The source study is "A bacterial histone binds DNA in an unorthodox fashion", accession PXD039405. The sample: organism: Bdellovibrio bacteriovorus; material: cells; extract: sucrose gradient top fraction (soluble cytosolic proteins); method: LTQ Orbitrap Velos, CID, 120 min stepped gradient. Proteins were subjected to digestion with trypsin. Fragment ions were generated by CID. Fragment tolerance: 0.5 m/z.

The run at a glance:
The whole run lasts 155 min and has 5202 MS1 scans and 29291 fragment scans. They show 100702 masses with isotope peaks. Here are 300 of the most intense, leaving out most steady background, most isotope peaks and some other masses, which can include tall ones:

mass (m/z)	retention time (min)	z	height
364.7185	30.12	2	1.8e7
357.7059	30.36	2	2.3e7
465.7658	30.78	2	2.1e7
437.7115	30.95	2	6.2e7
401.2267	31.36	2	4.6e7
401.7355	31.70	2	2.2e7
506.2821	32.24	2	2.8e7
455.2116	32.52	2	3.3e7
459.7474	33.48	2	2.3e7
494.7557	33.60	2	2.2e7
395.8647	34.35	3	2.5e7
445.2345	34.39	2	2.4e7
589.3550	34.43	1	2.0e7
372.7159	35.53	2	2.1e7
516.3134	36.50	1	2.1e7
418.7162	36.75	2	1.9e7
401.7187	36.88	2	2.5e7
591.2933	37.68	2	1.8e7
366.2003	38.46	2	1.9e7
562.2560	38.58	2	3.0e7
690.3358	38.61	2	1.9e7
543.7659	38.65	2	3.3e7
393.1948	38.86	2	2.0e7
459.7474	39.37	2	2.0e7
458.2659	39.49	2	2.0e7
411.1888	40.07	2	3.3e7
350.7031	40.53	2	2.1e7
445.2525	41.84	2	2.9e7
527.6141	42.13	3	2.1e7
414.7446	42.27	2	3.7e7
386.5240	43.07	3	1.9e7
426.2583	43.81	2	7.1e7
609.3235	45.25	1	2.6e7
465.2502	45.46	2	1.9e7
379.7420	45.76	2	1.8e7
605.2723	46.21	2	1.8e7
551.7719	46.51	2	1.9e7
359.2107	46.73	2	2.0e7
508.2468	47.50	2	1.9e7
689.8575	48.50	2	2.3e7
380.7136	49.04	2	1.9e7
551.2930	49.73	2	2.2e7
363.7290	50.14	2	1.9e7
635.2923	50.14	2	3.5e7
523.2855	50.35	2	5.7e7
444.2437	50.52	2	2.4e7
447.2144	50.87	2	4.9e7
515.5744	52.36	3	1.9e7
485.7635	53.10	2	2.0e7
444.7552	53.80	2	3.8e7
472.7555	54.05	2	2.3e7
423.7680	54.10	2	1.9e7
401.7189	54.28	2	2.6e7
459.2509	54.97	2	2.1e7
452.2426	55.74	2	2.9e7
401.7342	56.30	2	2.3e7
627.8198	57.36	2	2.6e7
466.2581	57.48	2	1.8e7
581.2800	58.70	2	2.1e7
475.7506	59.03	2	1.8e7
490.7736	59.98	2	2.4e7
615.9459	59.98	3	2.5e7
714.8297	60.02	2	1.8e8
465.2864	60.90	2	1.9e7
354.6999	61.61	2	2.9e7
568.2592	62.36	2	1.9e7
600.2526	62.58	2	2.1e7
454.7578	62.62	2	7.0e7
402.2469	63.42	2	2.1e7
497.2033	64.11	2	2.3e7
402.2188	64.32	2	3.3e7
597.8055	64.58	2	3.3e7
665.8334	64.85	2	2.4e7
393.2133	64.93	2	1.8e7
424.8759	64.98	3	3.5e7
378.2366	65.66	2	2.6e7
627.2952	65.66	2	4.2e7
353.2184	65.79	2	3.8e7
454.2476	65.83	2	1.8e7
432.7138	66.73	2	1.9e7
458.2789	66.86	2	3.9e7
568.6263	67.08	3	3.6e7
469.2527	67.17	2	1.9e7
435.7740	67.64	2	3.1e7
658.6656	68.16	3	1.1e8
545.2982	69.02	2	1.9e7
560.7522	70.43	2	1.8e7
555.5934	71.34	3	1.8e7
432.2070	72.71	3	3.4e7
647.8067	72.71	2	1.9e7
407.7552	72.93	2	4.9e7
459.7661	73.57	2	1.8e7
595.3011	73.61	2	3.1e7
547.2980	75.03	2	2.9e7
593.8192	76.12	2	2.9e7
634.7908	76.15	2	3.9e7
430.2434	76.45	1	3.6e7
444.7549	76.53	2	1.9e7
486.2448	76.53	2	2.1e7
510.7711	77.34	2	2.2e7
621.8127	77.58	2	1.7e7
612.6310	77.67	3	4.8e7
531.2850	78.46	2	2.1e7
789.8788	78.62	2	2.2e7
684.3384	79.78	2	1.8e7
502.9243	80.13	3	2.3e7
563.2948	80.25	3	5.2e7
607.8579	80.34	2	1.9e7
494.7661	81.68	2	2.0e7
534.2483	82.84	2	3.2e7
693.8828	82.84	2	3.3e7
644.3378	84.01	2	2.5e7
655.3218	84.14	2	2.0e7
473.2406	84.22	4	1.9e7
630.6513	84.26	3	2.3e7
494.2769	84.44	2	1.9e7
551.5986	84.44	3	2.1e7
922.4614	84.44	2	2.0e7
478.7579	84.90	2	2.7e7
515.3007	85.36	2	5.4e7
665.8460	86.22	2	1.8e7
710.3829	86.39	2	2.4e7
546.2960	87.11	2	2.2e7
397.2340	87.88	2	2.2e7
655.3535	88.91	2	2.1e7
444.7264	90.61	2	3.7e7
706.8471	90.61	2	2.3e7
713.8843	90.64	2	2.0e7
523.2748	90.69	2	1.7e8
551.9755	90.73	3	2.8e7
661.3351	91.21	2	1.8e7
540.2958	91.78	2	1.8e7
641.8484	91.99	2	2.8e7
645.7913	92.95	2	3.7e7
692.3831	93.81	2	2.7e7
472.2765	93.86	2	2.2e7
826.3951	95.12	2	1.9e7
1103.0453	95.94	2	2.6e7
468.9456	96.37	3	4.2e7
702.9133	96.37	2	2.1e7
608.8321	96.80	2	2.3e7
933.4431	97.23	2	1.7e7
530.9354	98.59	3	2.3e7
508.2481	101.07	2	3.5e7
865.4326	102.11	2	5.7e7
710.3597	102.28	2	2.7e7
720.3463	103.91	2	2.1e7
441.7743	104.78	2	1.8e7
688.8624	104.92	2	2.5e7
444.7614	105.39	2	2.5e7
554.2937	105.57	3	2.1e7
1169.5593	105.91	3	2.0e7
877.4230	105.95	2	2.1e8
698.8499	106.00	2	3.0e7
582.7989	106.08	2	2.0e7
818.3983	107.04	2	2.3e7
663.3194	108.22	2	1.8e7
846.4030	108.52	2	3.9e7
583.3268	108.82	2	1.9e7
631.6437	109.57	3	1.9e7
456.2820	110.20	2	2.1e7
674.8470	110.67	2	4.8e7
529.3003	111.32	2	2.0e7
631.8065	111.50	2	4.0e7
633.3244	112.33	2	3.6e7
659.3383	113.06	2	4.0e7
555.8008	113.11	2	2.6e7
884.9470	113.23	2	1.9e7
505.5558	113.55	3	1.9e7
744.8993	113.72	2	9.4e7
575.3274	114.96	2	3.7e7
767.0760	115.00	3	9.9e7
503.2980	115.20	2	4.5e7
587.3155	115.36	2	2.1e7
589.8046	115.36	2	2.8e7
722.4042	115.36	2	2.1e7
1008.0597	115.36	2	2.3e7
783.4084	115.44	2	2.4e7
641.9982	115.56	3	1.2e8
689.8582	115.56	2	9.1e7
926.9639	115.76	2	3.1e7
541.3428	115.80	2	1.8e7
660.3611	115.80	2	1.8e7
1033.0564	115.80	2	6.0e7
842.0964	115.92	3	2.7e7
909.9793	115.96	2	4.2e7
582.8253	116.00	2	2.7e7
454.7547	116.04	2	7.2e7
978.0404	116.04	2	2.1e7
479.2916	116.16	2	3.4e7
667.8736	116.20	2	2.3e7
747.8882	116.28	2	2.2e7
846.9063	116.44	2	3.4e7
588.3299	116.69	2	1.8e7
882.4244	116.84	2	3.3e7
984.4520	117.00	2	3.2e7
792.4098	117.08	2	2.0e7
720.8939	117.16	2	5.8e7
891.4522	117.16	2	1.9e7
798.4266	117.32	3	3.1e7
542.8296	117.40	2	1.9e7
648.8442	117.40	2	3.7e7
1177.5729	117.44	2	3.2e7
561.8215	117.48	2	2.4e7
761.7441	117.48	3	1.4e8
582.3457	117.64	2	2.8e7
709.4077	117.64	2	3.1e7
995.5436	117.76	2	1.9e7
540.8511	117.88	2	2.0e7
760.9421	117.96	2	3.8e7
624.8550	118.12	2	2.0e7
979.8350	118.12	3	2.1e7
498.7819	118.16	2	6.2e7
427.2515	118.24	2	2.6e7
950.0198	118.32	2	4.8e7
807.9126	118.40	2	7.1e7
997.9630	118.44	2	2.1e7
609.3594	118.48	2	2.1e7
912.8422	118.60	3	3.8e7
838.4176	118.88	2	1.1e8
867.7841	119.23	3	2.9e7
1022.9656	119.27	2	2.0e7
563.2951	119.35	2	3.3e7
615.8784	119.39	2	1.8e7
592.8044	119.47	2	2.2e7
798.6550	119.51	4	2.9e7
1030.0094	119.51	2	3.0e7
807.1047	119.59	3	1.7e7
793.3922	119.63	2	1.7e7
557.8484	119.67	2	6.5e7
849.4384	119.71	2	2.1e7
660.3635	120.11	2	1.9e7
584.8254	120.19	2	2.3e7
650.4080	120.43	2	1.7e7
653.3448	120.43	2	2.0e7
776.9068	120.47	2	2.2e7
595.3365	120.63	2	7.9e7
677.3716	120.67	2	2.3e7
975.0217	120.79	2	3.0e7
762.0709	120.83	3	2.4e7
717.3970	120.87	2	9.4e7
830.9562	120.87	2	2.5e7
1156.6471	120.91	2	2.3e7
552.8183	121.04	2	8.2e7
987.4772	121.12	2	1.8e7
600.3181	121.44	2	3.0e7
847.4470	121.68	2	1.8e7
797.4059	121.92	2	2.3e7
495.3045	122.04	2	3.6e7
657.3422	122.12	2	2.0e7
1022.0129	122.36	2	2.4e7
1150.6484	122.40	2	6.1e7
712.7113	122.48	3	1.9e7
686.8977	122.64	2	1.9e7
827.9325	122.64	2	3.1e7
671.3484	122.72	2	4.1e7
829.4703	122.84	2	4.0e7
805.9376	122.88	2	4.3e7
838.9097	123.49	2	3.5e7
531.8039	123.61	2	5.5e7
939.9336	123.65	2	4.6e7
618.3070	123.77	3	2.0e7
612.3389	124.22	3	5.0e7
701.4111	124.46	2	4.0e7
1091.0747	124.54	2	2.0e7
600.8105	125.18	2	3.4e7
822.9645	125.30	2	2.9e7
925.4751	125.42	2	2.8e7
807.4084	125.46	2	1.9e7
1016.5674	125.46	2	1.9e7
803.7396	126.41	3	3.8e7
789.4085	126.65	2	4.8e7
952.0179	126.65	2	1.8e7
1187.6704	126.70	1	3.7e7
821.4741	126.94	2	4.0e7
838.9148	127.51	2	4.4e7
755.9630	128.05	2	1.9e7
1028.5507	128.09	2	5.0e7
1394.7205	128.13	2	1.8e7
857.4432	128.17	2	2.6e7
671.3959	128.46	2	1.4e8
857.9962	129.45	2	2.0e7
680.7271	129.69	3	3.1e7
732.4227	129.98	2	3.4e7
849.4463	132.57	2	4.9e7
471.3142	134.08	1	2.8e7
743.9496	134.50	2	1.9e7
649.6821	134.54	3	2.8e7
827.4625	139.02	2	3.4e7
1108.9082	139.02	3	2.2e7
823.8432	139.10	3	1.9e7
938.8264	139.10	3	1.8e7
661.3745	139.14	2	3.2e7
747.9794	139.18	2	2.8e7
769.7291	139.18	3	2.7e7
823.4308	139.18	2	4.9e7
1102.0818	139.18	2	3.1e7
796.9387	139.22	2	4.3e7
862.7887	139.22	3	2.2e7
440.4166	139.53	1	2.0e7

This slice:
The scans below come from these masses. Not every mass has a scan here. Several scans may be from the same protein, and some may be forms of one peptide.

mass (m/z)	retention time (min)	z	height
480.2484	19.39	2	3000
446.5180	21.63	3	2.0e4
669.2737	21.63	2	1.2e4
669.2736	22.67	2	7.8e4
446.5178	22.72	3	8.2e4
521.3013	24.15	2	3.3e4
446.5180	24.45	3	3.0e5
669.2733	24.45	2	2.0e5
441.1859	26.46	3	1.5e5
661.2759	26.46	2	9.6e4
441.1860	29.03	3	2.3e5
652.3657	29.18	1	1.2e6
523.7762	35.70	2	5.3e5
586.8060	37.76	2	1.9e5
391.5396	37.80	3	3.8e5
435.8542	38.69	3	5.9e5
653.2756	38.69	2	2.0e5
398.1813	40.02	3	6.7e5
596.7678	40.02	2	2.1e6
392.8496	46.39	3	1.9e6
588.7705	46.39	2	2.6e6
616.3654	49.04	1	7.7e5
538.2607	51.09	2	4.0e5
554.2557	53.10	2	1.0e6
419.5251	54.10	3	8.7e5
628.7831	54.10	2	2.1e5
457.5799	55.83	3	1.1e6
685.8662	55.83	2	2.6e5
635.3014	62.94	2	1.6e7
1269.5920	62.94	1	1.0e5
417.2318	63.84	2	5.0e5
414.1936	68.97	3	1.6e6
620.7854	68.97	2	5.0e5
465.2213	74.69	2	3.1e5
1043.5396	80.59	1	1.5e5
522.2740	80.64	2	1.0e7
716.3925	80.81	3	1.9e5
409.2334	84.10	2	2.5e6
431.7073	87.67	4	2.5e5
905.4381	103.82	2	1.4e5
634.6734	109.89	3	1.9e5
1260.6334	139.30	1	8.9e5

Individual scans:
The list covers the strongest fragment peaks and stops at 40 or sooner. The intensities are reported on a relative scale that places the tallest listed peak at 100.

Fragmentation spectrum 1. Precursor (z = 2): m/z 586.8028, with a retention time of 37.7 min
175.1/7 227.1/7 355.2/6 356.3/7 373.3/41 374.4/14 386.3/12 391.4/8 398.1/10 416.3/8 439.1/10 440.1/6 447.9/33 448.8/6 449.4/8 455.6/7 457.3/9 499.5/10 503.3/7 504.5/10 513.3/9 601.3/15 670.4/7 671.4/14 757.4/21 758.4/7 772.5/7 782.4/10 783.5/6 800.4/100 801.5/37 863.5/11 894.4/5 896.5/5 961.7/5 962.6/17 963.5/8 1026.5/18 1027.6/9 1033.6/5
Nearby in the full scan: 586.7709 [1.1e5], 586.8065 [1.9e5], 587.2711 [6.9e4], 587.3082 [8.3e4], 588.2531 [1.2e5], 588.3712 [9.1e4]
Ion assignments:
  373.3 y3
  670.4 y6
  503.3 b4
  671.4 b6
  800.4 b7
  449.4 b8++
  1026.5 b9
  355.2 y3-H2O
  782.4 b7-H2O
  772.5 a7
  374.4 y3 M+1
  801.5 b7 M+1
  1027.6 b9 M+1
Candidates, best first:
  AQRFPAEPEK [90%]

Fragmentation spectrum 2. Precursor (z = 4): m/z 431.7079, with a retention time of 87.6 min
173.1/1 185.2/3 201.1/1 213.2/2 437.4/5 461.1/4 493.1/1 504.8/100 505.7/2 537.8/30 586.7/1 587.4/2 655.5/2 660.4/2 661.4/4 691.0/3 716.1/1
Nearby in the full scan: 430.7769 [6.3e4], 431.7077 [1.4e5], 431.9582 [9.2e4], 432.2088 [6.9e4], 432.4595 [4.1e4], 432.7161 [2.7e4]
Ion assignments:
  437.4 y10+++
  691.0 y11++
  461.1 y11+++
  185.2 a2
  504.8 b9++ or y12+++
Candidates, best first:
  LVMAHVYGHC(cam)DFFK [90%]

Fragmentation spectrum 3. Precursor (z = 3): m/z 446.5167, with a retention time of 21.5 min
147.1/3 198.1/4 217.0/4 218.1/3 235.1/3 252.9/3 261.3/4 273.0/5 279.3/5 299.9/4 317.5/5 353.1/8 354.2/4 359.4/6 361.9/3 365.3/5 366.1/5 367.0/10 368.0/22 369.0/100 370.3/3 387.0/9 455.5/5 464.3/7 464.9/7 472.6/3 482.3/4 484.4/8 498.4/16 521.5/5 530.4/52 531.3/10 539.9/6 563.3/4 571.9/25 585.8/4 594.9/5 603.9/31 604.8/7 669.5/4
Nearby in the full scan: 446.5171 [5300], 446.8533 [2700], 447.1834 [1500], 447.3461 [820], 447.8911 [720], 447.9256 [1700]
Ion assignments:
  484.4 y4
  530.4 y9++
  603.9 y10++
  366.1 a3
Candidates, best first:
  MM(ox)DQM(ox)ANHATR [85%]
  M(ox)MDQM(ox)ANHATR [15%]

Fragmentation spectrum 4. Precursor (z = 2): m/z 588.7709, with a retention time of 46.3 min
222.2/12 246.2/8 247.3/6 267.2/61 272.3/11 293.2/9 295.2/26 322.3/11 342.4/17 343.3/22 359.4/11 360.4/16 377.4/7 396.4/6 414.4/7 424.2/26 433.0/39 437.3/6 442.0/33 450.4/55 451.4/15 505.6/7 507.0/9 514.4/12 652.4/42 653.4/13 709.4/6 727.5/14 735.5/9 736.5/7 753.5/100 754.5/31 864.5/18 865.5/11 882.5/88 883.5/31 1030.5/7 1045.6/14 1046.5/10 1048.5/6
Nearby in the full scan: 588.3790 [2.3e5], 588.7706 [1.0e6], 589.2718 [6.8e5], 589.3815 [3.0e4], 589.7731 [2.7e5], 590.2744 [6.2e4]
Ion assignments:
  450.4 y3
  652.4 y5
  753.5 y6
  377.4 y6++
  882.5 y7
  442.0 y7++
  1045.6 y8
  295.2 b2
  424.2 b3
  727.5 b6
  1030.5 b8
  735.5 y6-H2O
  864.5 y7-H2O
  514.4 y8-H2O++
  709.4 b6-H2O
  267.2 a2
  451.4 y3 M+1
  653.4 y5 M+1
  754.5 y6 M+1
  883.5 y7 M+1
  1046.5 y8 M+1
Candidates, best first:
  MYETSDFRK [99%]

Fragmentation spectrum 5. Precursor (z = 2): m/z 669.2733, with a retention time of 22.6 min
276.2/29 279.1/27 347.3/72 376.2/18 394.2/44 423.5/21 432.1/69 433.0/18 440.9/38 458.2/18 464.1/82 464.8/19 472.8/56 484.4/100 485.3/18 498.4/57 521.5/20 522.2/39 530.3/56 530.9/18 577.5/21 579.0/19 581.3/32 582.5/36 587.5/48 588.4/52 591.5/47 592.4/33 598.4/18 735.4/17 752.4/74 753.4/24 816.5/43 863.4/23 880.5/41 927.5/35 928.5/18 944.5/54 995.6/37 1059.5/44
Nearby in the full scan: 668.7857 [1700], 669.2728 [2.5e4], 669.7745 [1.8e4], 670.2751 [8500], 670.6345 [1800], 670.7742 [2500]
Ion assignments:
  276.2 y2
  347.3 y3
  484.4 y4
  598.4 y5
  816.5 y7
  944.5 y8
  472.8 y8++
  1059.5 y9
  530.3 y9++
  279.1 b2
  394.2 b3
  522.2 b4
  582.5 b10++
  521.5 y9-H2O++
  376.2 b3-H2O
  485.3 y4 M+1
Candidates, best first:
  M(ox)MDQM(ox)ANHATR [75%]
  MM(ox)DQM(ox)ANHATR [20%]

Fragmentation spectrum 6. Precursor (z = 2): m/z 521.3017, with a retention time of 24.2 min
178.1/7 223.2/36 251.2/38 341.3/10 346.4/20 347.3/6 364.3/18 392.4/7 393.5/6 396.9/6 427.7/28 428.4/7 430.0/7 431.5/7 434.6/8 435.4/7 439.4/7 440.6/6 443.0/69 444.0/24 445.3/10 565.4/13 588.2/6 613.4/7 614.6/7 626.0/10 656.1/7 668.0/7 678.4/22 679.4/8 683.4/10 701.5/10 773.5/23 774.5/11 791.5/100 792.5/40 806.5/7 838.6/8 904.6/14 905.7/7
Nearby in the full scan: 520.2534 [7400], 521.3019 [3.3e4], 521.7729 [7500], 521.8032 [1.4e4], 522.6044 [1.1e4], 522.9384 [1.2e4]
Ion assignments:
  341.3 y3
  565.4 y5
  678.4 y6
  791.5 y7
  904.6 y8
  251.2 b2
  364.3 b3
  701.5 b6
  838.6 b7
  773.5 y7-H2O
  346.4 b3-H2O
  223.2 a2
  679.4 y6 M+1
  792.5 y7 M+1
  905.7 y8 M+1
Candidates, best first:
  HIILSHHGK [99%]

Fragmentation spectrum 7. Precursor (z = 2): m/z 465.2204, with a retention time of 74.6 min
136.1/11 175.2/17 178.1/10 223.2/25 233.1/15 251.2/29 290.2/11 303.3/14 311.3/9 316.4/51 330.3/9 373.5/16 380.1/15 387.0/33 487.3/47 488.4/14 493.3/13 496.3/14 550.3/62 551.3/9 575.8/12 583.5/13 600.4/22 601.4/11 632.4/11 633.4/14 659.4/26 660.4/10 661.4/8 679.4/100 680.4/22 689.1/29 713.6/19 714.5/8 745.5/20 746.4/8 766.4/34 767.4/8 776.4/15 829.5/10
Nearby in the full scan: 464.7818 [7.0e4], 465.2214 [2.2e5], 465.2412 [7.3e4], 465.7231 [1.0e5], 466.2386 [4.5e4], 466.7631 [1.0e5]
Ion assignments:
  175.2 y1
  290.2 y2
  550.3 y4
  679.4 y5
  766.4 y6
  251.2 b2
  380.1 b3
  493.3 b4
  233.1 b2-H2O
  223.2 a2
  551.3 y4 M+1
  680.4 y5 M+1
  767.4 y6 M+1
Candidates, best first:
  YSELFDR [99%]

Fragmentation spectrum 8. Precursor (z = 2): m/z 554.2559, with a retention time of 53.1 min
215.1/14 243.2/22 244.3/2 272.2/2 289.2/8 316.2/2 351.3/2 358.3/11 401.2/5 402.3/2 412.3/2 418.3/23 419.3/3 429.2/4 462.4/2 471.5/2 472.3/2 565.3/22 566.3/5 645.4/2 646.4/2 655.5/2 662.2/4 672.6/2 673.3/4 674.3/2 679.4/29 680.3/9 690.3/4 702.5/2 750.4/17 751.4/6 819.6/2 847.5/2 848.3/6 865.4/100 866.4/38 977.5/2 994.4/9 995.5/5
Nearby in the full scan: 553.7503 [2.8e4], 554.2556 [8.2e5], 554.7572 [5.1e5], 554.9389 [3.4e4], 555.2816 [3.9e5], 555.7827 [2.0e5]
Ion assignments:
  289.2 y2
  418.3 y3
  565.3 y4
  679.4 y5
  750.4 y6
  865.4 y7
  994.4 y8
  243.2 b2
  358.3 b3
  429.2 b4
  690.3 b6
  272.2 y2-NH3
  847.5 y7-H2O
  848.3 y7-NH3
  673.3 b6-NH3
  215.1 a2
  419.3 y3 M+1
  566.3 y4 M+1
  674.3 b6-NH3 M+1
  680.3 y5 M+1
  751.4 y6 M+1
  866.4 y7 M+1
  995.5 y8 M+1
Candidates, best first:
  IEDANFENR [99%]

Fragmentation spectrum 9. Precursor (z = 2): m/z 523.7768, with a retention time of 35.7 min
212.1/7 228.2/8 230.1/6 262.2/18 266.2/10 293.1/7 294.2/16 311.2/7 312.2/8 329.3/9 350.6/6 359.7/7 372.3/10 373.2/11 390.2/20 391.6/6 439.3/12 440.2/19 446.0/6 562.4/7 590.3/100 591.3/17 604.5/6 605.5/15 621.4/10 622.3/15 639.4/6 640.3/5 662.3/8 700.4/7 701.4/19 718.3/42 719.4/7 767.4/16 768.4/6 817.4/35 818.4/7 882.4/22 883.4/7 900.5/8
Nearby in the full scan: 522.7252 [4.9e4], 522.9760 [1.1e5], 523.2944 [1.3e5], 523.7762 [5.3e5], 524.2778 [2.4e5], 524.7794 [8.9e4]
Ion assignments:
  262.2 y2
  390.2 y3
  590.3 y5
  718.3 y6
  359.7 y6++
  817.4 y7
  230.1 b2
  329.3 b3
  372.3 y3-H2O
  373.2 y3-NH3
  700.4 y6-H2O
  701.4 y6-NH3
  212.1 b2-H2O
  311.2 b3-H2O
  312.2 b3-NH3
  439.3 b4-H2O
  440.2 b4-NH3
  639.4 b6-H2O
  767.4 b7-H2O
  882.4 b8-H2O
  591.3 y5 M+1
  719.4 y6 M+1
  818.4 y7 M+1
Candidates, best first:
  QTVQSLQDK [99%]

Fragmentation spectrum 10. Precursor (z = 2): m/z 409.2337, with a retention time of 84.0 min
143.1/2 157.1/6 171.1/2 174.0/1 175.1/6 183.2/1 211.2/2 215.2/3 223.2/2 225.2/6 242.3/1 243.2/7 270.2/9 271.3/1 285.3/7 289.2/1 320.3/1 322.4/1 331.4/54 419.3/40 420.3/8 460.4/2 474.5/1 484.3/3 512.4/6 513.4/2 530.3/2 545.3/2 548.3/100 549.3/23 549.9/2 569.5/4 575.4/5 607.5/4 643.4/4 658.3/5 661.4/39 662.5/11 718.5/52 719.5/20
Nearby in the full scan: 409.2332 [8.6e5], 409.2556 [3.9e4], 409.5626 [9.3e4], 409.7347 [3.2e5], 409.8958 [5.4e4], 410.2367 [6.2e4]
Ion assignments:
  175.1 y1
  419.3 y3
  548.3 y4
  661.4 y5
  331.4 y5++
  718.5 y6
  270.2 b3
  512.4 b5
  530.3 y4-H2O
  242.3 a3
  484.3 a5
  420.3 y3 M+1
  513.4 b5 M+1
  549.3 y4 M+1
  662.5 y5 M+1
  719.5 y6 M+1
Candidates, best first:
  VGIELMR [99%]

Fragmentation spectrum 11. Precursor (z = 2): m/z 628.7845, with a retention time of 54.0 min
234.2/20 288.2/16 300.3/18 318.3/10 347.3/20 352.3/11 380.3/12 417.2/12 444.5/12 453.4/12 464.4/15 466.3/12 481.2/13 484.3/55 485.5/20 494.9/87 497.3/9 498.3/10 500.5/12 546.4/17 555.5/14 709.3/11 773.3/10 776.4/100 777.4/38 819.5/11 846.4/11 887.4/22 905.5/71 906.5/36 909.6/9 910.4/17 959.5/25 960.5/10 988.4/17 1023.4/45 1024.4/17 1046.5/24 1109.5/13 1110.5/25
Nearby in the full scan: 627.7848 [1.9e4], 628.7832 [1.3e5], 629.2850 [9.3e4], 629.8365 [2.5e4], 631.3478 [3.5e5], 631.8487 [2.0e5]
Ion assignments:
  234.2 y2
  347.3 y3
  484.3 y4
  776.4 y6
  905.5 y7
  453.4 y7++
  1109.5 y9
  352.3 b3
  481.2 b4
  773.3 b6
  910.4 b7
  1023.4 b8
  1110.5 b9
  466.3 y4-H2O
  485.5 y4 M+1
  777.4 y6 M+1
  906.5 y7 M+1
  1024.4 b8 M+1
Candidates, best first:
  FGM(ox)EYEHLSK [99%]

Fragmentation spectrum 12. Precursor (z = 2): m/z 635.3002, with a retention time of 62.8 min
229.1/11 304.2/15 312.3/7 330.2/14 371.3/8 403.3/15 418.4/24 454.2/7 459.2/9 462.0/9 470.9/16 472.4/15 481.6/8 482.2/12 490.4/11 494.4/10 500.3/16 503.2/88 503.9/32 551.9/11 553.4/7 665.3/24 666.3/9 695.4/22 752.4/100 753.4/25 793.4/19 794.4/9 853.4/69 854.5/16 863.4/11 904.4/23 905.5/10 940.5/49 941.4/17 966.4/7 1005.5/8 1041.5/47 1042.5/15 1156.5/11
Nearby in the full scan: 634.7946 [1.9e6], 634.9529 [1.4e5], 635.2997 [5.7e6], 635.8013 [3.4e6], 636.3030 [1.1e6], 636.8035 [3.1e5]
Ion assignments:
  304.2 y2
  403.3 y3
  695.4 y5
  752.4 y6
  853.4 y7
  940.5 y8
  470.9 y8++
  1041.5 y9
  1156.5 y10
  229.1 b2
  330.2 b3
  966.4 b9
  418.4 y7-H2O++
  312.3 b3-H2O
  500.3 b5-H2O
  753.4 y6 M+1
  854.5 y7 M+1
  941.4 y8 M+1
  1042.5 y9 M+1
Candidates, best first:
  IDTSTGEYVER [99%]

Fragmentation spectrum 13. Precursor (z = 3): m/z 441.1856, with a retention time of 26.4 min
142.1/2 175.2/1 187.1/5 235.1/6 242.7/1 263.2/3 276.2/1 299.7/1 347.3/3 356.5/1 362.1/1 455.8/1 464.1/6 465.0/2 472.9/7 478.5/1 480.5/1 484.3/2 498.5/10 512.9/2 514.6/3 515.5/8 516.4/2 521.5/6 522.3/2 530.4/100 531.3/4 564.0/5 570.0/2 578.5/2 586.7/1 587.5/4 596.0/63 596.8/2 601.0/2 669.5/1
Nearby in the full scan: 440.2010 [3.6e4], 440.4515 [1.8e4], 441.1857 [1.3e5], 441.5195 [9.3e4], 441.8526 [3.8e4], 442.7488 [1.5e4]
Ion assignments:
  347.3 y3
  472.9 y8++
  530.4 y9++
  596.0 y10++
  263.2 b2
  235.1 a2
Candidates, best first:
  MMDQM(ox)ANHATR [98%]

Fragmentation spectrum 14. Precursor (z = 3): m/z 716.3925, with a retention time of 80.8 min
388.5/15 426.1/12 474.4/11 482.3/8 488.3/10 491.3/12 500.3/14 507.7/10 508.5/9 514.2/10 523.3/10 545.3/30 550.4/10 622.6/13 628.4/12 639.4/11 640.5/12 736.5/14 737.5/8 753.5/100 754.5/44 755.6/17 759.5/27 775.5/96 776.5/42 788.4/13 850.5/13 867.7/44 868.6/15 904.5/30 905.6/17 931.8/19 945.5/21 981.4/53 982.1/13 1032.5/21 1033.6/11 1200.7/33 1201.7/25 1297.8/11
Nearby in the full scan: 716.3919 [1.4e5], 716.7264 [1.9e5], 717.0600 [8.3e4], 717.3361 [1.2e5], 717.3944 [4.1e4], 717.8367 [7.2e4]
Ion assignments:
  775.5 y6
  388.5 y6++
  904.5 y7
  1032.5 y8
  1200.7 y10
  1297.8 y11
  867.7 y15++
  931.8 y16++
  981.4 y17++
  639.4 b6
  753.5 b7
  850.5 b8
  474.4 b9++
  523.3 b10++
  622.6 b12++
  640.5 y11-H2O++
  736.5 b7-NH3
  737.5 b7-NH3 M+1
  754.5 b7 M+1
  776.5 y6 M+1
  905.6 y7 M+1
  1033.6 y8 M+1
  1201.7 y10 M+1
Candidates, best first:
  SVVKPQNPPPAQEPNYLLR [99%]

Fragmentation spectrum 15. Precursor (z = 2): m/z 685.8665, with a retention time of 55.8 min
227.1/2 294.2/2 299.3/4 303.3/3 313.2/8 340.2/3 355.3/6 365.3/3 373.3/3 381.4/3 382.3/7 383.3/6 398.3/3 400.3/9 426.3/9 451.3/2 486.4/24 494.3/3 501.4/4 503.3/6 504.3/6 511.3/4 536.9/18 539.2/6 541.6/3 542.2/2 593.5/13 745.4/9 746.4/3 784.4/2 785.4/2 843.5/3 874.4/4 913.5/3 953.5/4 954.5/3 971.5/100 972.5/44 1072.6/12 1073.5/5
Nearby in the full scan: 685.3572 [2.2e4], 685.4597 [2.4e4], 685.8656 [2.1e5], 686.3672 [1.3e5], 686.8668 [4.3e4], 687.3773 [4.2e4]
Ion assignments:
  303.3 y2
  503.3 y4
  745.4 y6
  373.3 y6++
  874.4 y7
  971.5 y8
  486.4 y8++
  1072.6 y9
  536.9 y9++
  593.5 y10++
  299.3 b3
  400.3 b4
  953.5 y8-H2O
  382.3 b4-H2O
  746.4 y6 M+1
  972.5 y8 M+1
  1073.5 y9 M+1
Candidates, best first:
  ANLTPELEAERK [99%]

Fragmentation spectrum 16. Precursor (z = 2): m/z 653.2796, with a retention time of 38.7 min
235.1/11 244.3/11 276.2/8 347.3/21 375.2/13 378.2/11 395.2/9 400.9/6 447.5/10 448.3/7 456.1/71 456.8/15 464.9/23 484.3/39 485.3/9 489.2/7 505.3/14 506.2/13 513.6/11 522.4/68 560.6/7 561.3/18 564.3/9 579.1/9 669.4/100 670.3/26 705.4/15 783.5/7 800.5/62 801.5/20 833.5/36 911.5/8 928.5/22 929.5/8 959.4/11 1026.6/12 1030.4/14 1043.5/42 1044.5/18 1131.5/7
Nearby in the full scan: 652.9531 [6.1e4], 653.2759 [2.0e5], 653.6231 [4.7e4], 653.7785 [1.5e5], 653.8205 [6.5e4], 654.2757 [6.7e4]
Against scan 13, this peptide measures about 15.99 Da lighter. Shared peaks include that scan's y3. Shifted by that mass, divided by the ion's charge: scan 13's y8++ to 464.9, y9++ to 522.4.
Ion assignments:
  276.2 y2
  347.3 y3
  484.3 y4
  669.4 y6
  800.5 y7
  400.9 y7++
  928.5 y8
  464.9 y8++
  1043.5 y9
  522.4 y9++
  378.2 b3
  506.2 b4
  959.4 b8
  1030.4 b9
  1131.5 b10
  783.5 y7-NH3
  911.5 y8-NH3
  1026.6 y9-NH3
  489.2 b4-NH3
  235.1 a2
  485.3 y4 M+1
  670.3 y6 M+1
  801.5 y7 M+1
  929.5 y8 M+1
  1044.5 y9 M+1
Candidates, best first:
  MMDQMANHATR [99%]

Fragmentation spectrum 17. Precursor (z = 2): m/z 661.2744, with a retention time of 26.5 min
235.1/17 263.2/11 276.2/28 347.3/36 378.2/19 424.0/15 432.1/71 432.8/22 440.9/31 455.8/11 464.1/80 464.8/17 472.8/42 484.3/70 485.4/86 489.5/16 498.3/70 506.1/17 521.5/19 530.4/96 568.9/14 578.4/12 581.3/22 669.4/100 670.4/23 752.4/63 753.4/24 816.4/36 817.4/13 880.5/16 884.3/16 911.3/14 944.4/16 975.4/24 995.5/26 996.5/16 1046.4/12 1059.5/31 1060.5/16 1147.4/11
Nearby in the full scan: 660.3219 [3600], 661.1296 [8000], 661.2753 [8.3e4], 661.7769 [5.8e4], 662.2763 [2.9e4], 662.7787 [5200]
Same neutral mass as scan 13, in a different charge state and at about the same time. Shared peaks include that scan's b2, y3, y8++ and y9++.
Ion assignments:
  276.2 y2
  347.3 y3
  484.3 y4
  669.4 y6
  816.4 y7
  944.4 y8
  472.8 y8++
  1059.5 y9
  530.4 y9++
  263.2 b2
  378.2 b3
  506.1 b4
  975.4 b8
  1046.4 b9
  1147.4 b10
  581.3 y5-NH3
  521.5 y9-H2O++
  235.1 a2
  670.4 y6 M+1
  817.4 y7 M+1
  1060.5 y9 M+1
Candidates, best first:
  MMDQM(ox)ANHATR [99%]

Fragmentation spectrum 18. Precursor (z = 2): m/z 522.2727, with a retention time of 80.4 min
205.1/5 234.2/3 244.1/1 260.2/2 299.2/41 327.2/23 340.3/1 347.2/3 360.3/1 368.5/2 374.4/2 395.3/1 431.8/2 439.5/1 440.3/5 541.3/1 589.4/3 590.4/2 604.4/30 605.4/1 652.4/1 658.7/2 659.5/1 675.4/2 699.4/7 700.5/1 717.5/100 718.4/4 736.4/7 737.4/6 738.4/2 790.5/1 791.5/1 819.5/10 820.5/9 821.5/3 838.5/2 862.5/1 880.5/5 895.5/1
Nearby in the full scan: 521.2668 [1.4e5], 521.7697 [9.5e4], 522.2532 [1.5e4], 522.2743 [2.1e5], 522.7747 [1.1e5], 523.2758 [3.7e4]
Ion assignments:
  260.2 y2
  604.4 y5
  717.5 y6
  327.2 b2
  440.3 b3
  699.4 y6-H2O
  299.2 a2
  605.4 y5 M+1
  718.4 y6 M+1
Candidates, best first:
  YYLTENLK [99%]

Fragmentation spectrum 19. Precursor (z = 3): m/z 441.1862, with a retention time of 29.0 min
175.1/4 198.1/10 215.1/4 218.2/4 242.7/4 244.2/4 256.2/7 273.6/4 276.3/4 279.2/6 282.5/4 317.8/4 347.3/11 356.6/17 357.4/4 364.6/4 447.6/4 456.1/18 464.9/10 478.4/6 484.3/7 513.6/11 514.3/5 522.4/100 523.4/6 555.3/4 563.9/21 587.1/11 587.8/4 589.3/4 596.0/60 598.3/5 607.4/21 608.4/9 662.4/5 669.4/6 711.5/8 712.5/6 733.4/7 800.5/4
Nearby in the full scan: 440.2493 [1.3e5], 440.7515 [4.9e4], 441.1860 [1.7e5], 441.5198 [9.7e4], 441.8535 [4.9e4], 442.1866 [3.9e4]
Same neutral mass as scan 17, in a different charge state, but 3 min later. A modification may sit on another residue here, which would move the fragments between the two sites. The peaks in common include that scan's y2, y3, y4 and y6.
Ion assignments:
  175.1 y1
  276.3 y2
  347.3 y3
  484.3 y4
  242.7 y4++
  598.3 y5
  669.4 y6
  800.5 y7
  464.9 y8++
  522.4 y9++
  587.8 y10++
  279.2 b2
Candidates, best first:
  M(ox)MDQMANHATR [60%]
  MM(ox)DQMANHATR [35%]

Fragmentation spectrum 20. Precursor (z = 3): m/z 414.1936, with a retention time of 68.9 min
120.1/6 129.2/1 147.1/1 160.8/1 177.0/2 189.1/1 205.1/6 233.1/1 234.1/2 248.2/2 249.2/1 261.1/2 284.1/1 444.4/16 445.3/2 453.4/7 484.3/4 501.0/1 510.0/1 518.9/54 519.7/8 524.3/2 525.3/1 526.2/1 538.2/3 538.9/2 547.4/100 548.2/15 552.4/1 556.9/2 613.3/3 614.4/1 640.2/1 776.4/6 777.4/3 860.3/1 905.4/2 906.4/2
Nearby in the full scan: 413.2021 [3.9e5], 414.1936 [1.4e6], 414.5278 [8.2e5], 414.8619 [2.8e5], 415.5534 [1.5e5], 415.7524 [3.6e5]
Relative to scan 11, the neutral mass is about 16.00 Da lighter. The peaks in common include scan 11's y2, y4, y6, y7 and y7++.
Ion assignments:
  234.1 y2
  484.3 y4
  613.3 y5
  776.4 y6
  905.4 y7
  453.4 y7++
  518.9 y8++
  547.4 y9++
  205.1 b2
  444.4 y7-H2O++
  177.0 a2
  614.4 y5 M+1
  777.4 y6 M+1
  906.4 y7 M+1
Candidates, best first:
  FGMEYEHLSK [99%]

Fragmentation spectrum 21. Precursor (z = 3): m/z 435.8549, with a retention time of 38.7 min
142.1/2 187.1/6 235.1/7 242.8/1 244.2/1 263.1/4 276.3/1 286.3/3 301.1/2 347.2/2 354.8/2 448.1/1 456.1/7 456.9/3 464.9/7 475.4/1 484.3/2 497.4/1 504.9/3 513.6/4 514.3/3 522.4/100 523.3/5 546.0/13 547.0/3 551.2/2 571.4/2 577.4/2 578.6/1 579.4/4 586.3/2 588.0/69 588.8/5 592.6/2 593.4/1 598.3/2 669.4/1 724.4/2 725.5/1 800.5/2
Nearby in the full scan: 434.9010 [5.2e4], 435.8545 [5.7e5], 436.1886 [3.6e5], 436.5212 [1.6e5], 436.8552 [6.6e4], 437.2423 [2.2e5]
Same neutral mass as scan 16, in a different charge state and at about the same time. Recurring here: scan 16's y3, y8++ and y9++.
Ion assignments:
  347.2 y3
  464.9 y8++
  522.4 y9++
  588.0 y10++
  263.1 b2
  235.1 a2
Candidates, best first:
  MMDQMANHATR [99%]

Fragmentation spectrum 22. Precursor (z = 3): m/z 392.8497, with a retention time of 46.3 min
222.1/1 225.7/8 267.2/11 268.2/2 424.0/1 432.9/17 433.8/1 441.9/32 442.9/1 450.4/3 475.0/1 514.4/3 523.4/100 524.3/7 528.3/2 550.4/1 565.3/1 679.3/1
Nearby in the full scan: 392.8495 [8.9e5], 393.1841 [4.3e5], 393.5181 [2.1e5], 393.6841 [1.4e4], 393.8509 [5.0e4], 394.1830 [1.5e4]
Ion assignments:
  450.4 y3
  225.7 y3++
  565.3 y4
  441.9 y7++
  523.4 y8++
  432.9 y7-H2O++
  514.4 y8-H2O++
  267.2 a2
Candidates, best first:
  MYETSDFRK [99%]

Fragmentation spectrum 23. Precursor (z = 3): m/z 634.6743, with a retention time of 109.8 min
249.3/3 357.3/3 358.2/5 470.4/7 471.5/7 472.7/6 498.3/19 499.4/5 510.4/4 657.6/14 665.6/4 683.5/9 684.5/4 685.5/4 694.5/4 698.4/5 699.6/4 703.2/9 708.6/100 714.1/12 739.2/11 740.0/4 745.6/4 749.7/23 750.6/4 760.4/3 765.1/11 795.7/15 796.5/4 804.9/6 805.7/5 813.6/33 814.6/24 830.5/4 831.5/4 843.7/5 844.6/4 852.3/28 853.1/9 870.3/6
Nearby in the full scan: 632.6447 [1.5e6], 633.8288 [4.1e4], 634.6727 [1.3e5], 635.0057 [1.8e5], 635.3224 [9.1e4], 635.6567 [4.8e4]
Ion assignments:
  498.3 y4
  683.5 y6
  830.5 y7
  739.2 y12++
  795.7 y13++
  852.3 y14++
  703.2 b12++
  499.4 y4 M+1
  684.5 y6 M+1
Candidates, best first:
  AQLLFHM(ox)TNFGQPIIR [99%]

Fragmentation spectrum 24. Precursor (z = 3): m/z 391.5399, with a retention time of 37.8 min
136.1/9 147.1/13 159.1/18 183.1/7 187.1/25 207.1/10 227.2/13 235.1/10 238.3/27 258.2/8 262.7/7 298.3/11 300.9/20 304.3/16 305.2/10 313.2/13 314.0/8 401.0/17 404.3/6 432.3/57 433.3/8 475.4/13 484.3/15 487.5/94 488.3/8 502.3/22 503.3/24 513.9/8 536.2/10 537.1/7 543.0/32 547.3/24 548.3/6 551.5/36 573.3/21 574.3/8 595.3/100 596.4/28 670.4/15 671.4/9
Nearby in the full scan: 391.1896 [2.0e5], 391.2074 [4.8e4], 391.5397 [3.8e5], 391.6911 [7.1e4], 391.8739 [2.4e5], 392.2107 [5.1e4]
Ion assignments:
  147.1 y1
  502.3 y4
  573.3 y5
  670.4 y6
  487.5 y8++
  551.5 y9++
  503.3 b4
  300.9 b5++
  513.9 b9++
  258.2 y2-H2O
  484.3 y4-H2O
  183.1 b2-NH3
  574.3 y5 M+1
Candidates, best first:
  AQRFPAEPEK [99%]

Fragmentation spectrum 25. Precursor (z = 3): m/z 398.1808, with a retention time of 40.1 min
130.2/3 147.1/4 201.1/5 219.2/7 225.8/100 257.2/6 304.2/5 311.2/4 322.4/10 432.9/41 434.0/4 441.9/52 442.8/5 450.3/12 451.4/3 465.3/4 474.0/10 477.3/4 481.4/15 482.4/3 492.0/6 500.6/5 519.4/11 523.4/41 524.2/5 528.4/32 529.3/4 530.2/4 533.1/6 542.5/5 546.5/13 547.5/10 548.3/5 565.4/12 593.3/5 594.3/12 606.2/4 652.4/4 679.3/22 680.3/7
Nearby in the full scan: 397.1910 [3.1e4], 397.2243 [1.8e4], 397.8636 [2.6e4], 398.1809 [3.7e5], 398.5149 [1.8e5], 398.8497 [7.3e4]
Against scan 22, the neutral mass is about 15.99 Da heavier. Shared peaks include scan 22's y3, y3++, y4, y7++ and y8++.
Ion assignments:
  147.1 y1
  450.3 y3
  225.8 y3++
  565.4 y4
  652.4 y5
  441.9 y7++
  523.4 y8++
  311.2 b2
  432.9 y7-H2O++
  451.4 y3 M+1
Candidates, best first:
  M(ox)YETSDFRK [98%]

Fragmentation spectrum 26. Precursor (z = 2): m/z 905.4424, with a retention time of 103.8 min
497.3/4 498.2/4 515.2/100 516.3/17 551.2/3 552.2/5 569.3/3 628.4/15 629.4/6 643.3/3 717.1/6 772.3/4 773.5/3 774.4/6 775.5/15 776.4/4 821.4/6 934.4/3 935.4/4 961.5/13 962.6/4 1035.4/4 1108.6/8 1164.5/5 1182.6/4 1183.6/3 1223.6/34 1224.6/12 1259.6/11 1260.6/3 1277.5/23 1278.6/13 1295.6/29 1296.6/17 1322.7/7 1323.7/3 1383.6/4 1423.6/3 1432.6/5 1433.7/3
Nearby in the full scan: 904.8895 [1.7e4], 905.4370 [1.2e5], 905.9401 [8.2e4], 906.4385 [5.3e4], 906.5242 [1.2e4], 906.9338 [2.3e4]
Ion assignments:
  515.2 y5
  628.4 y6
  775.5 y7
  961.5 y9
  1108.6 y10
  1223.6 y11
  1322.7 y12
  1423.6 y13
  1035.4 b10
  1182.6 b11
  1295.6 b12
  497.3 y5-H2O
  569.3 b6-H2O
  1164.5 b11-H2O
  1277.5 b12-H2O
  821.4 a8
  516.3 y5 M+1
  629.4 y6 M+1
  776.4 y7 M+1
  962.6 y9 M+1
  1183.6 b11 M+1
  1224.6 y11 M+1
  1278.6 b12-H2O M+1
  1296.6 b12 M+1
  1323.7 y12 M+1
Candidates, best first:
  VEASTVDM(ox)ADFIPATAR [90%]

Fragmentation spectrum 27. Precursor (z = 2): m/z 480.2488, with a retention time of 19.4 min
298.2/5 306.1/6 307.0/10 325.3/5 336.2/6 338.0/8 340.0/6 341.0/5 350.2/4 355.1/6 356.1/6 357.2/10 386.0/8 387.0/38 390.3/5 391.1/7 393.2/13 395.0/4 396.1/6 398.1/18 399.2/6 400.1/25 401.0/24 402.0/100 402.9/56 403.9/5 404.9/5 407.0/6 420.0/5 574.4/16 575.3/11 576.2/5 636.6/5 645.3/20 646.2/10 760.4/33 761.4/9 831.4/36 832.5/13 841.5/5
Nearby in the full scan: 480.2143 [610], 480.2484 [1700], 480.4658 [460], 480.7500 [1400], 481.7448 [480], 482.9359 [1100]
Ion assignments:
  574.4 y5
  645.3 y6
  760.4 y7
  831.4 y8
  386.0 b4
  393.2 b8++
  357.2 y3-NH3
  298.2 b3-NH3
  646.2 y6 M+1
  761.4 y7 M+1
  832.5 y8 M+1
Candidates, best first:
  KADAEAQAR [99%]

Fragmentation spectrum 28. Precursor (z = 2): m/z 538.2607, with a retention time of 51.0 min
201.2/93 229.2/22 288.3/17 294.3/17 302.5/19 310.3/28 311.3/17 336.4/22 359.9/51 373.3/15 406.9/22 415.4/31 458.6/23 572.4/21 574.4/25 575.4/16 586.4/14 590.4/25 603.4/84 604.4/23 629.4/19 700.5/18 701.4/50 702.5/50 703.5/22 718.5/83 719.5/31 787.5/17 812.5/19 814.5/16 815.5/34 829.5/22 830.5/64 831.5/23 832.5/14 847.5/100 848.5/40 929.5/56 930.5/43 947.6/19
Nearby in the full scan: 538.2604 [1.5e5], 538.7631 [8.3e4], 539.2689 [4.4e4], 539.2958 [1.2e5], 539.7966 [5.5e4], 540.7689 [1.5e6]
Ion assignments:
  603.4 y4
  302.5 y4++
  718.5 y5
  359.9 y5++
  847.5 y6
  229.2 b2
  629.4 b5
  815.5 b6
  929.5 b7
  586.4 y4-NH3
  700.5 y5-H2O
  829.5 y6-H2O
  201.2 a2
  787.5 a6
  604.4 y4 M+1
  719.5 y5 M+1
  848.5 y6 M+1
Candidates, best first:
  DIEDRWNK [99%]

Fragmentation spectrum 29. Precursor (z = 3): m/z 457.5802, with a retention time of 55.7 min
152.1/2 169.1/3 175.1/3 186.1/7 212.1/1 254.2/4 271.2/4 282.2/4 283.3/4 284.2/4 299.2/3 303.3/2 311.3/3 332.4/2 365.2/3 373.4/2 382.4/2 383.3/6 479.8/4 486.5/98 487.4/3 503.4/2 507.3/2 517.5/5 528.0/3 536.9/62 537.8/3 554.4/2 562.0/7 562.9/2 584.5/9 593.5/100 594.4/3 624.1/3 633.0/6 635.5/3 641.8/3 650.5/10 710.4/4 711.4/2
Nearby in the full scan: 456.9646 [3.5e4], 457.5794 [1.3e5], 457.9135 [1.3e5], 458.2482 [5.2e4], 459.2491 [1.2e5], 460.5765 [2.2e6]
Same neutral mass as scan 15, in a different charge state and at about the same time. The peaks in common include that scan's b3, y4, y8++, y9++ and y10++.
Ion assignments:
  503.4 y4
  486.5 y8++
  536.9 y9++
  593.5 y10++
  650.5 y11++
  186.1 b2
  299.2 b3
  584.5 y10-H2O++
  169.1 b2-NH3
  282.2 b3-NH3
  383.3 b4-NH3
  271.2 a3
Candidates, best first:
  ANLTPELEAERK [99%]

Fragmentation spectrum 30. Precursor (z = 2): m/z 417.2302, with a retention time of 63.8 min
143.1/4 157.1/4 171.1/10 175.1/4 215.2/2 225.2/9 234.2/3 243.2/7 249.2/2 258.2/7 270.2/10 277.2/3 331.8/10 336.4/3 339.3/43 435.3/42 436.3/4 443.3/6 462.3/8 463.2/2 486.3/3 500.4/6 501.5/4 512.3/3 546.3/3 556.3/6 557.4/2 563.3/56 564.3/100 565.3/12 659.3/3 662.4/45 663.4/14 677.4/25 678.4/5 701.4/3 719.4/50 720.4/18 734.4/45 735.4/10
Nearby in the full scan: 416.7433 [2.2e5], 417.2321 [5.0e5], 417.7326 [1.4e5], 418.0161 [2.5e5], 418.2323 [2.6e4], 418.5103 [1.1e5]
Relative to scan 10, this peptide measures about 15.99 Da heavier. Shared peaks include scan 10's b3, b5 and y1. Shifted by that mass, divided by the ion's charge: that scan's y3 to 435.3, y4 to 564.3, y5 to 677.4, y5++ to 339.3, y6 to 734.4.
Ion assignments:
  175.1 y1
  435.3 y3
  564.3 y4
  677.4 y5
  339.3 y5++
  734.4 y6
  270.2 b3
  512.3 b5
  546.3 y4-H2O
  436.3 y3 M+1
  565.3 y4 M+1
  678.4 y5 M+1
  735.4 y6 M+1
Candidates, best first:
  VGIELM(ox)R [99%]

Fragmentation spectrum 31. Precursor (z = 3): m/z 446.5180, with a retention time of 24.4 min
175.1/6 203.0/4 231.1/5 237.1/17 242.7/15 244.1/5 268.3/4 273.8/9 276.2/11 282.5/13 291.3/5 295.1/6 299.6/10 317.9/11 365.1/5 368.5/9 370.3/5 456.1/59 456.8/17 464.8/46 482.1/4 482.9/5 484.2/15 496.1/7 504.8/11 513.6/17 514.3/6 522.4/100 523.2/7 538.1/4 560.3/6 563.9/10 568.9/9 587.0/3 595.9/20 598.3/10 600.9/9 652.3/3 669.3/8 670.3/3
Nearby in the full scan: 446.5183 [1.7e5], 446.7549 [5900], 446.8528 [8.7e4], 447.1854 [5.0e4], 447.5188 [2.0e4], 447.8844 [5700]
Relative to scan 16, this peptide measures about 31.99 Da heavier. Recurring here: that scan's y2, y4, y8++ and y9++. Moved by the same mass: that scan's b4 to 538.1.
Ion assignments:
  175.1 y1
  276.2 y2
  484.2 y4
  242.7 y4++
  598.3 y5
  299.6 y5++
  464.8 y8++
  522.4 y9++
  595.9 y10++
  295.1 b2
  538.1 b4
  496.1 b8++
  456.1 y8-H2O++ or y8-NH3++
  669.3 y6 or b5
Candidates, best first:
  M(ox)M(ox)DQMANHATR [99%]

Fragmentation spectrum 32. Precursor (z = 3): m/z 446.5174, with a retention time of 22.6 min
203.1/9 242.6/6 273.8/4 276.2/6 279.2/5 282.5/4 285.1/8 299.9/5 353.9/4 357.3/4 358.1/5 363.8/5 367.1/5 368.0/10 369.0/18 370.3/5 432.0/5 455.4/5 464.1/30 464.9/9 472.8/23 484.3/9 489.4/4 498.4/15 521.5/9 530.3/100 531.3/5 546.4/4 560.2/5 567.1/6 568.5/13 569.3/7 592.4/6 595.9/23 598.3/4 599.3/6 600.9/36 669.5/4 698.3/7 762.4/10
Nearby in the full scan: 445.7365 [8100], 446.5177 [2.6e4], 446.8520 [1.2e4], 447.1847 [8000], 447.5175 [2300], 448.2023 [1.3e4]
Same precursor as scan 31, but 2 min earlier. A modification may sit on another residue here, which would move the fragments between the two sites. The peaks in common include that scan's y2, y4, y5, y5++ and y10++.
Ion assignments:
  276.2 y2
  484.3 y4
  598.3 y5
  299.9 y5++
  669.5 y6
  472.8 y8++
  530.3 y9++
  595.9 y10++
  279.2 b2
Candidates, best first:
  M(ox)MDQM(ox)ANHATR [90%]
  MM(ox)DQM(ox)ANHATR [10%]

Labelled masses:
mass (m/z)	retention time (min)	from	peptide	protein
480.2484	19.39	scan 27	KADAEAQAR	Putative sporulation protein R (Q6MR68)
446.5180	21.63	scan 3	MM(ox)DQM(ox)ANHATR (site uncertain)	Putative sporulation protein R (Q6MR68)
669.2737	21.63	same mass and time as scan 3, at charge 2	MM(ox)DQM(ox)ANHATR (site uncertain)	Putative sporulation protein R (Q6MR68)
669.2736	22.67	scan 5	M(ox)MDQM(ox)ANHATR (site uncertain)	Putative sporulation protein R (Q6MR68)
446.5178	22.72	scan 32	M(ox)MDQM(ox)ANHATR (site uncertain)	Putative sporulation protein R (Q6MR68)
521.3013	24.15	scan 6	HIILSHHGK	HD-hydrolase domain containing protein (Q6MIN6)
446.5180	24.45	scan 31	M(ox)M(ox)DQMANHATR	Putative sporulation protein R (Q6MR68)
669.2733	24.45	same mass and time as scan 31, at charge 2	M(ox)M(ox)DQMANHATR	Putative sporulation protein R (Q6MR68)
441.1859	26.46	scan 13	MMDQM(ox)ANHATR	Putative sporulation protein R (Q6MR68)
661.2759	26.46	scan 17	MMDQM(ox)ANHATR	Putative sporulation protein R (Q6MR68)
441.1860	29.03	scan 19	M(ox)MDQMANHATR (site uncertain)	Putative sporulation protein R (Q6MR68)
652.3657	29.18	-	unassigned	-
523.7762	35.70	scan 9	QTVQSLQDK	HD-hydrolase domain containing protein (Q6MIN6)
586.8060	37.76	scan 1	AQRFPAEPEK	Putative sporulation protein R (Q6MR68)
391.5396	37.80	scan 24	AQRFPAEPEK	Putative sporulation protein R (Q6MR68)
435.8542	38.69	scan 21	MMDQMANHATR	Putative sporulation protein R (Q6MR68)
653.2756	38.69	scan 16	MMDQMANHATR	Putative sporulation protein R (Q6MR68)
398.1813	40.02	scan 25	M(ox)YETSDFRK	efp
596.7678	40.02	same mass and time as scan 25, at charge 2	M(ox)YETSDFRK	efp
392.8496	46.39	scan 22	MYETSDFRK	efp
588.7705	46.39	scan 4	MYETSDFRK	efp
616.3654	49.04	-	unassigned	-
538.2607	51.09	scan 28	DIEDRWNK	Putative sporulation protein R (Q6MR68)
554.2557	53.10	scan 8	IEDANFENR	Putative sporulation protein R (Q6MR68)
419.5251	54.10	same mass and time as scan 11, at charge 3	FGM(ox)EYEHLSK	Putative sporulation protein R (Q6MR68)
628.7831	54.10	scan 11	FGM(ox)EYEHLSK	Putative sporulation protein R (Q6MR68)
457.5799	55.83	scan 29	ANLTPELEAERK	Putative sporulation protein R (Q6MR68)
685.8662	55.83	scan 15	ANLTPELEAERK	Putative sporulation protein R (Q6MR68)
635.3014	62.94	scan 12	IDTSTGEYVER	efp
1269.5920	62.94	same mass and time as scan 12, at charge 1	IDTSTGEYVER	efp
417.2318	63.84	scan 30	VGIELM(ox)R	Putative sporulation protein R (Q6MR68)
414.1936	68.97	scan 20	FGMEYEHLSK	Putative sporulation protein R (Q6MR68)
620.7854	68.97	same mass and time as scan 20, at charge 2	FGMEYEHLSK	Putative sporulation protein R (Q6MR68)
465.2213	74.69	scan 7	YSELFDR	HD-hydrolase domain containing protein (Q6MIN6)
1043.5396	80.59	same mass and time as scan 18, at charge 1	YYLTENLK	efp
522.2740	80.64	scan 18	YYLTENLK	efp
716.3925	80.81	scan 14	SVVKPQNPPPAQEPNYLLR	Putative sporulation protein R (Q6MR68)
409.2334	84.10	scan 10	VGIELMR	Putative sporulation protein R (Q6MR68)
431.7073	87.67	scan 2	LVMAHVYGHC(cam)DFFK	Putative sporulation protein R (Q6MR68)
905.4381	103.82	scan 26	VEASTVDM(ox)ADFIPATAR	HD-hydrolase domain containing protein (Q6MIN6)
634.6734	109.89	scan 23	AQLLFHM(ox)TNFGQPIIR	Putative sporulation protein R (Q6MR68)
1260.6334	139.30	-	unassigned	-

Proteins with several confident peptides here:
- Scans 1, 2, 3, 5, 8, 10, 11, 13, 14, 15, 16, 17, 19, 20, 21, 23, 24, 27, 28, 29, 30, 31 and 32: 11 peptides of Putative sporulation protein R (Bd0231, Q6MR68). These scans cover residues 2-13, 57-66, 100-113, 125-135, 172-190, 212-230, 315-329 and 410-434 of its 509 residues.
- Scans 4, 12, 18, 22 and 25: 3 peptides of Elongation factor P (efp, Q6MKB4). These scans cover residues 1-9, 103-110 and 174-184 of its 188 residues.
- Scans 6, 7, 9 and 26: 4 peptides of HD-hydrolase domain containing protein (Bd3117, Q6MIN6). These scans cover residues 4-12, 91-107, 248-256 and 303-309 of its 320 residues.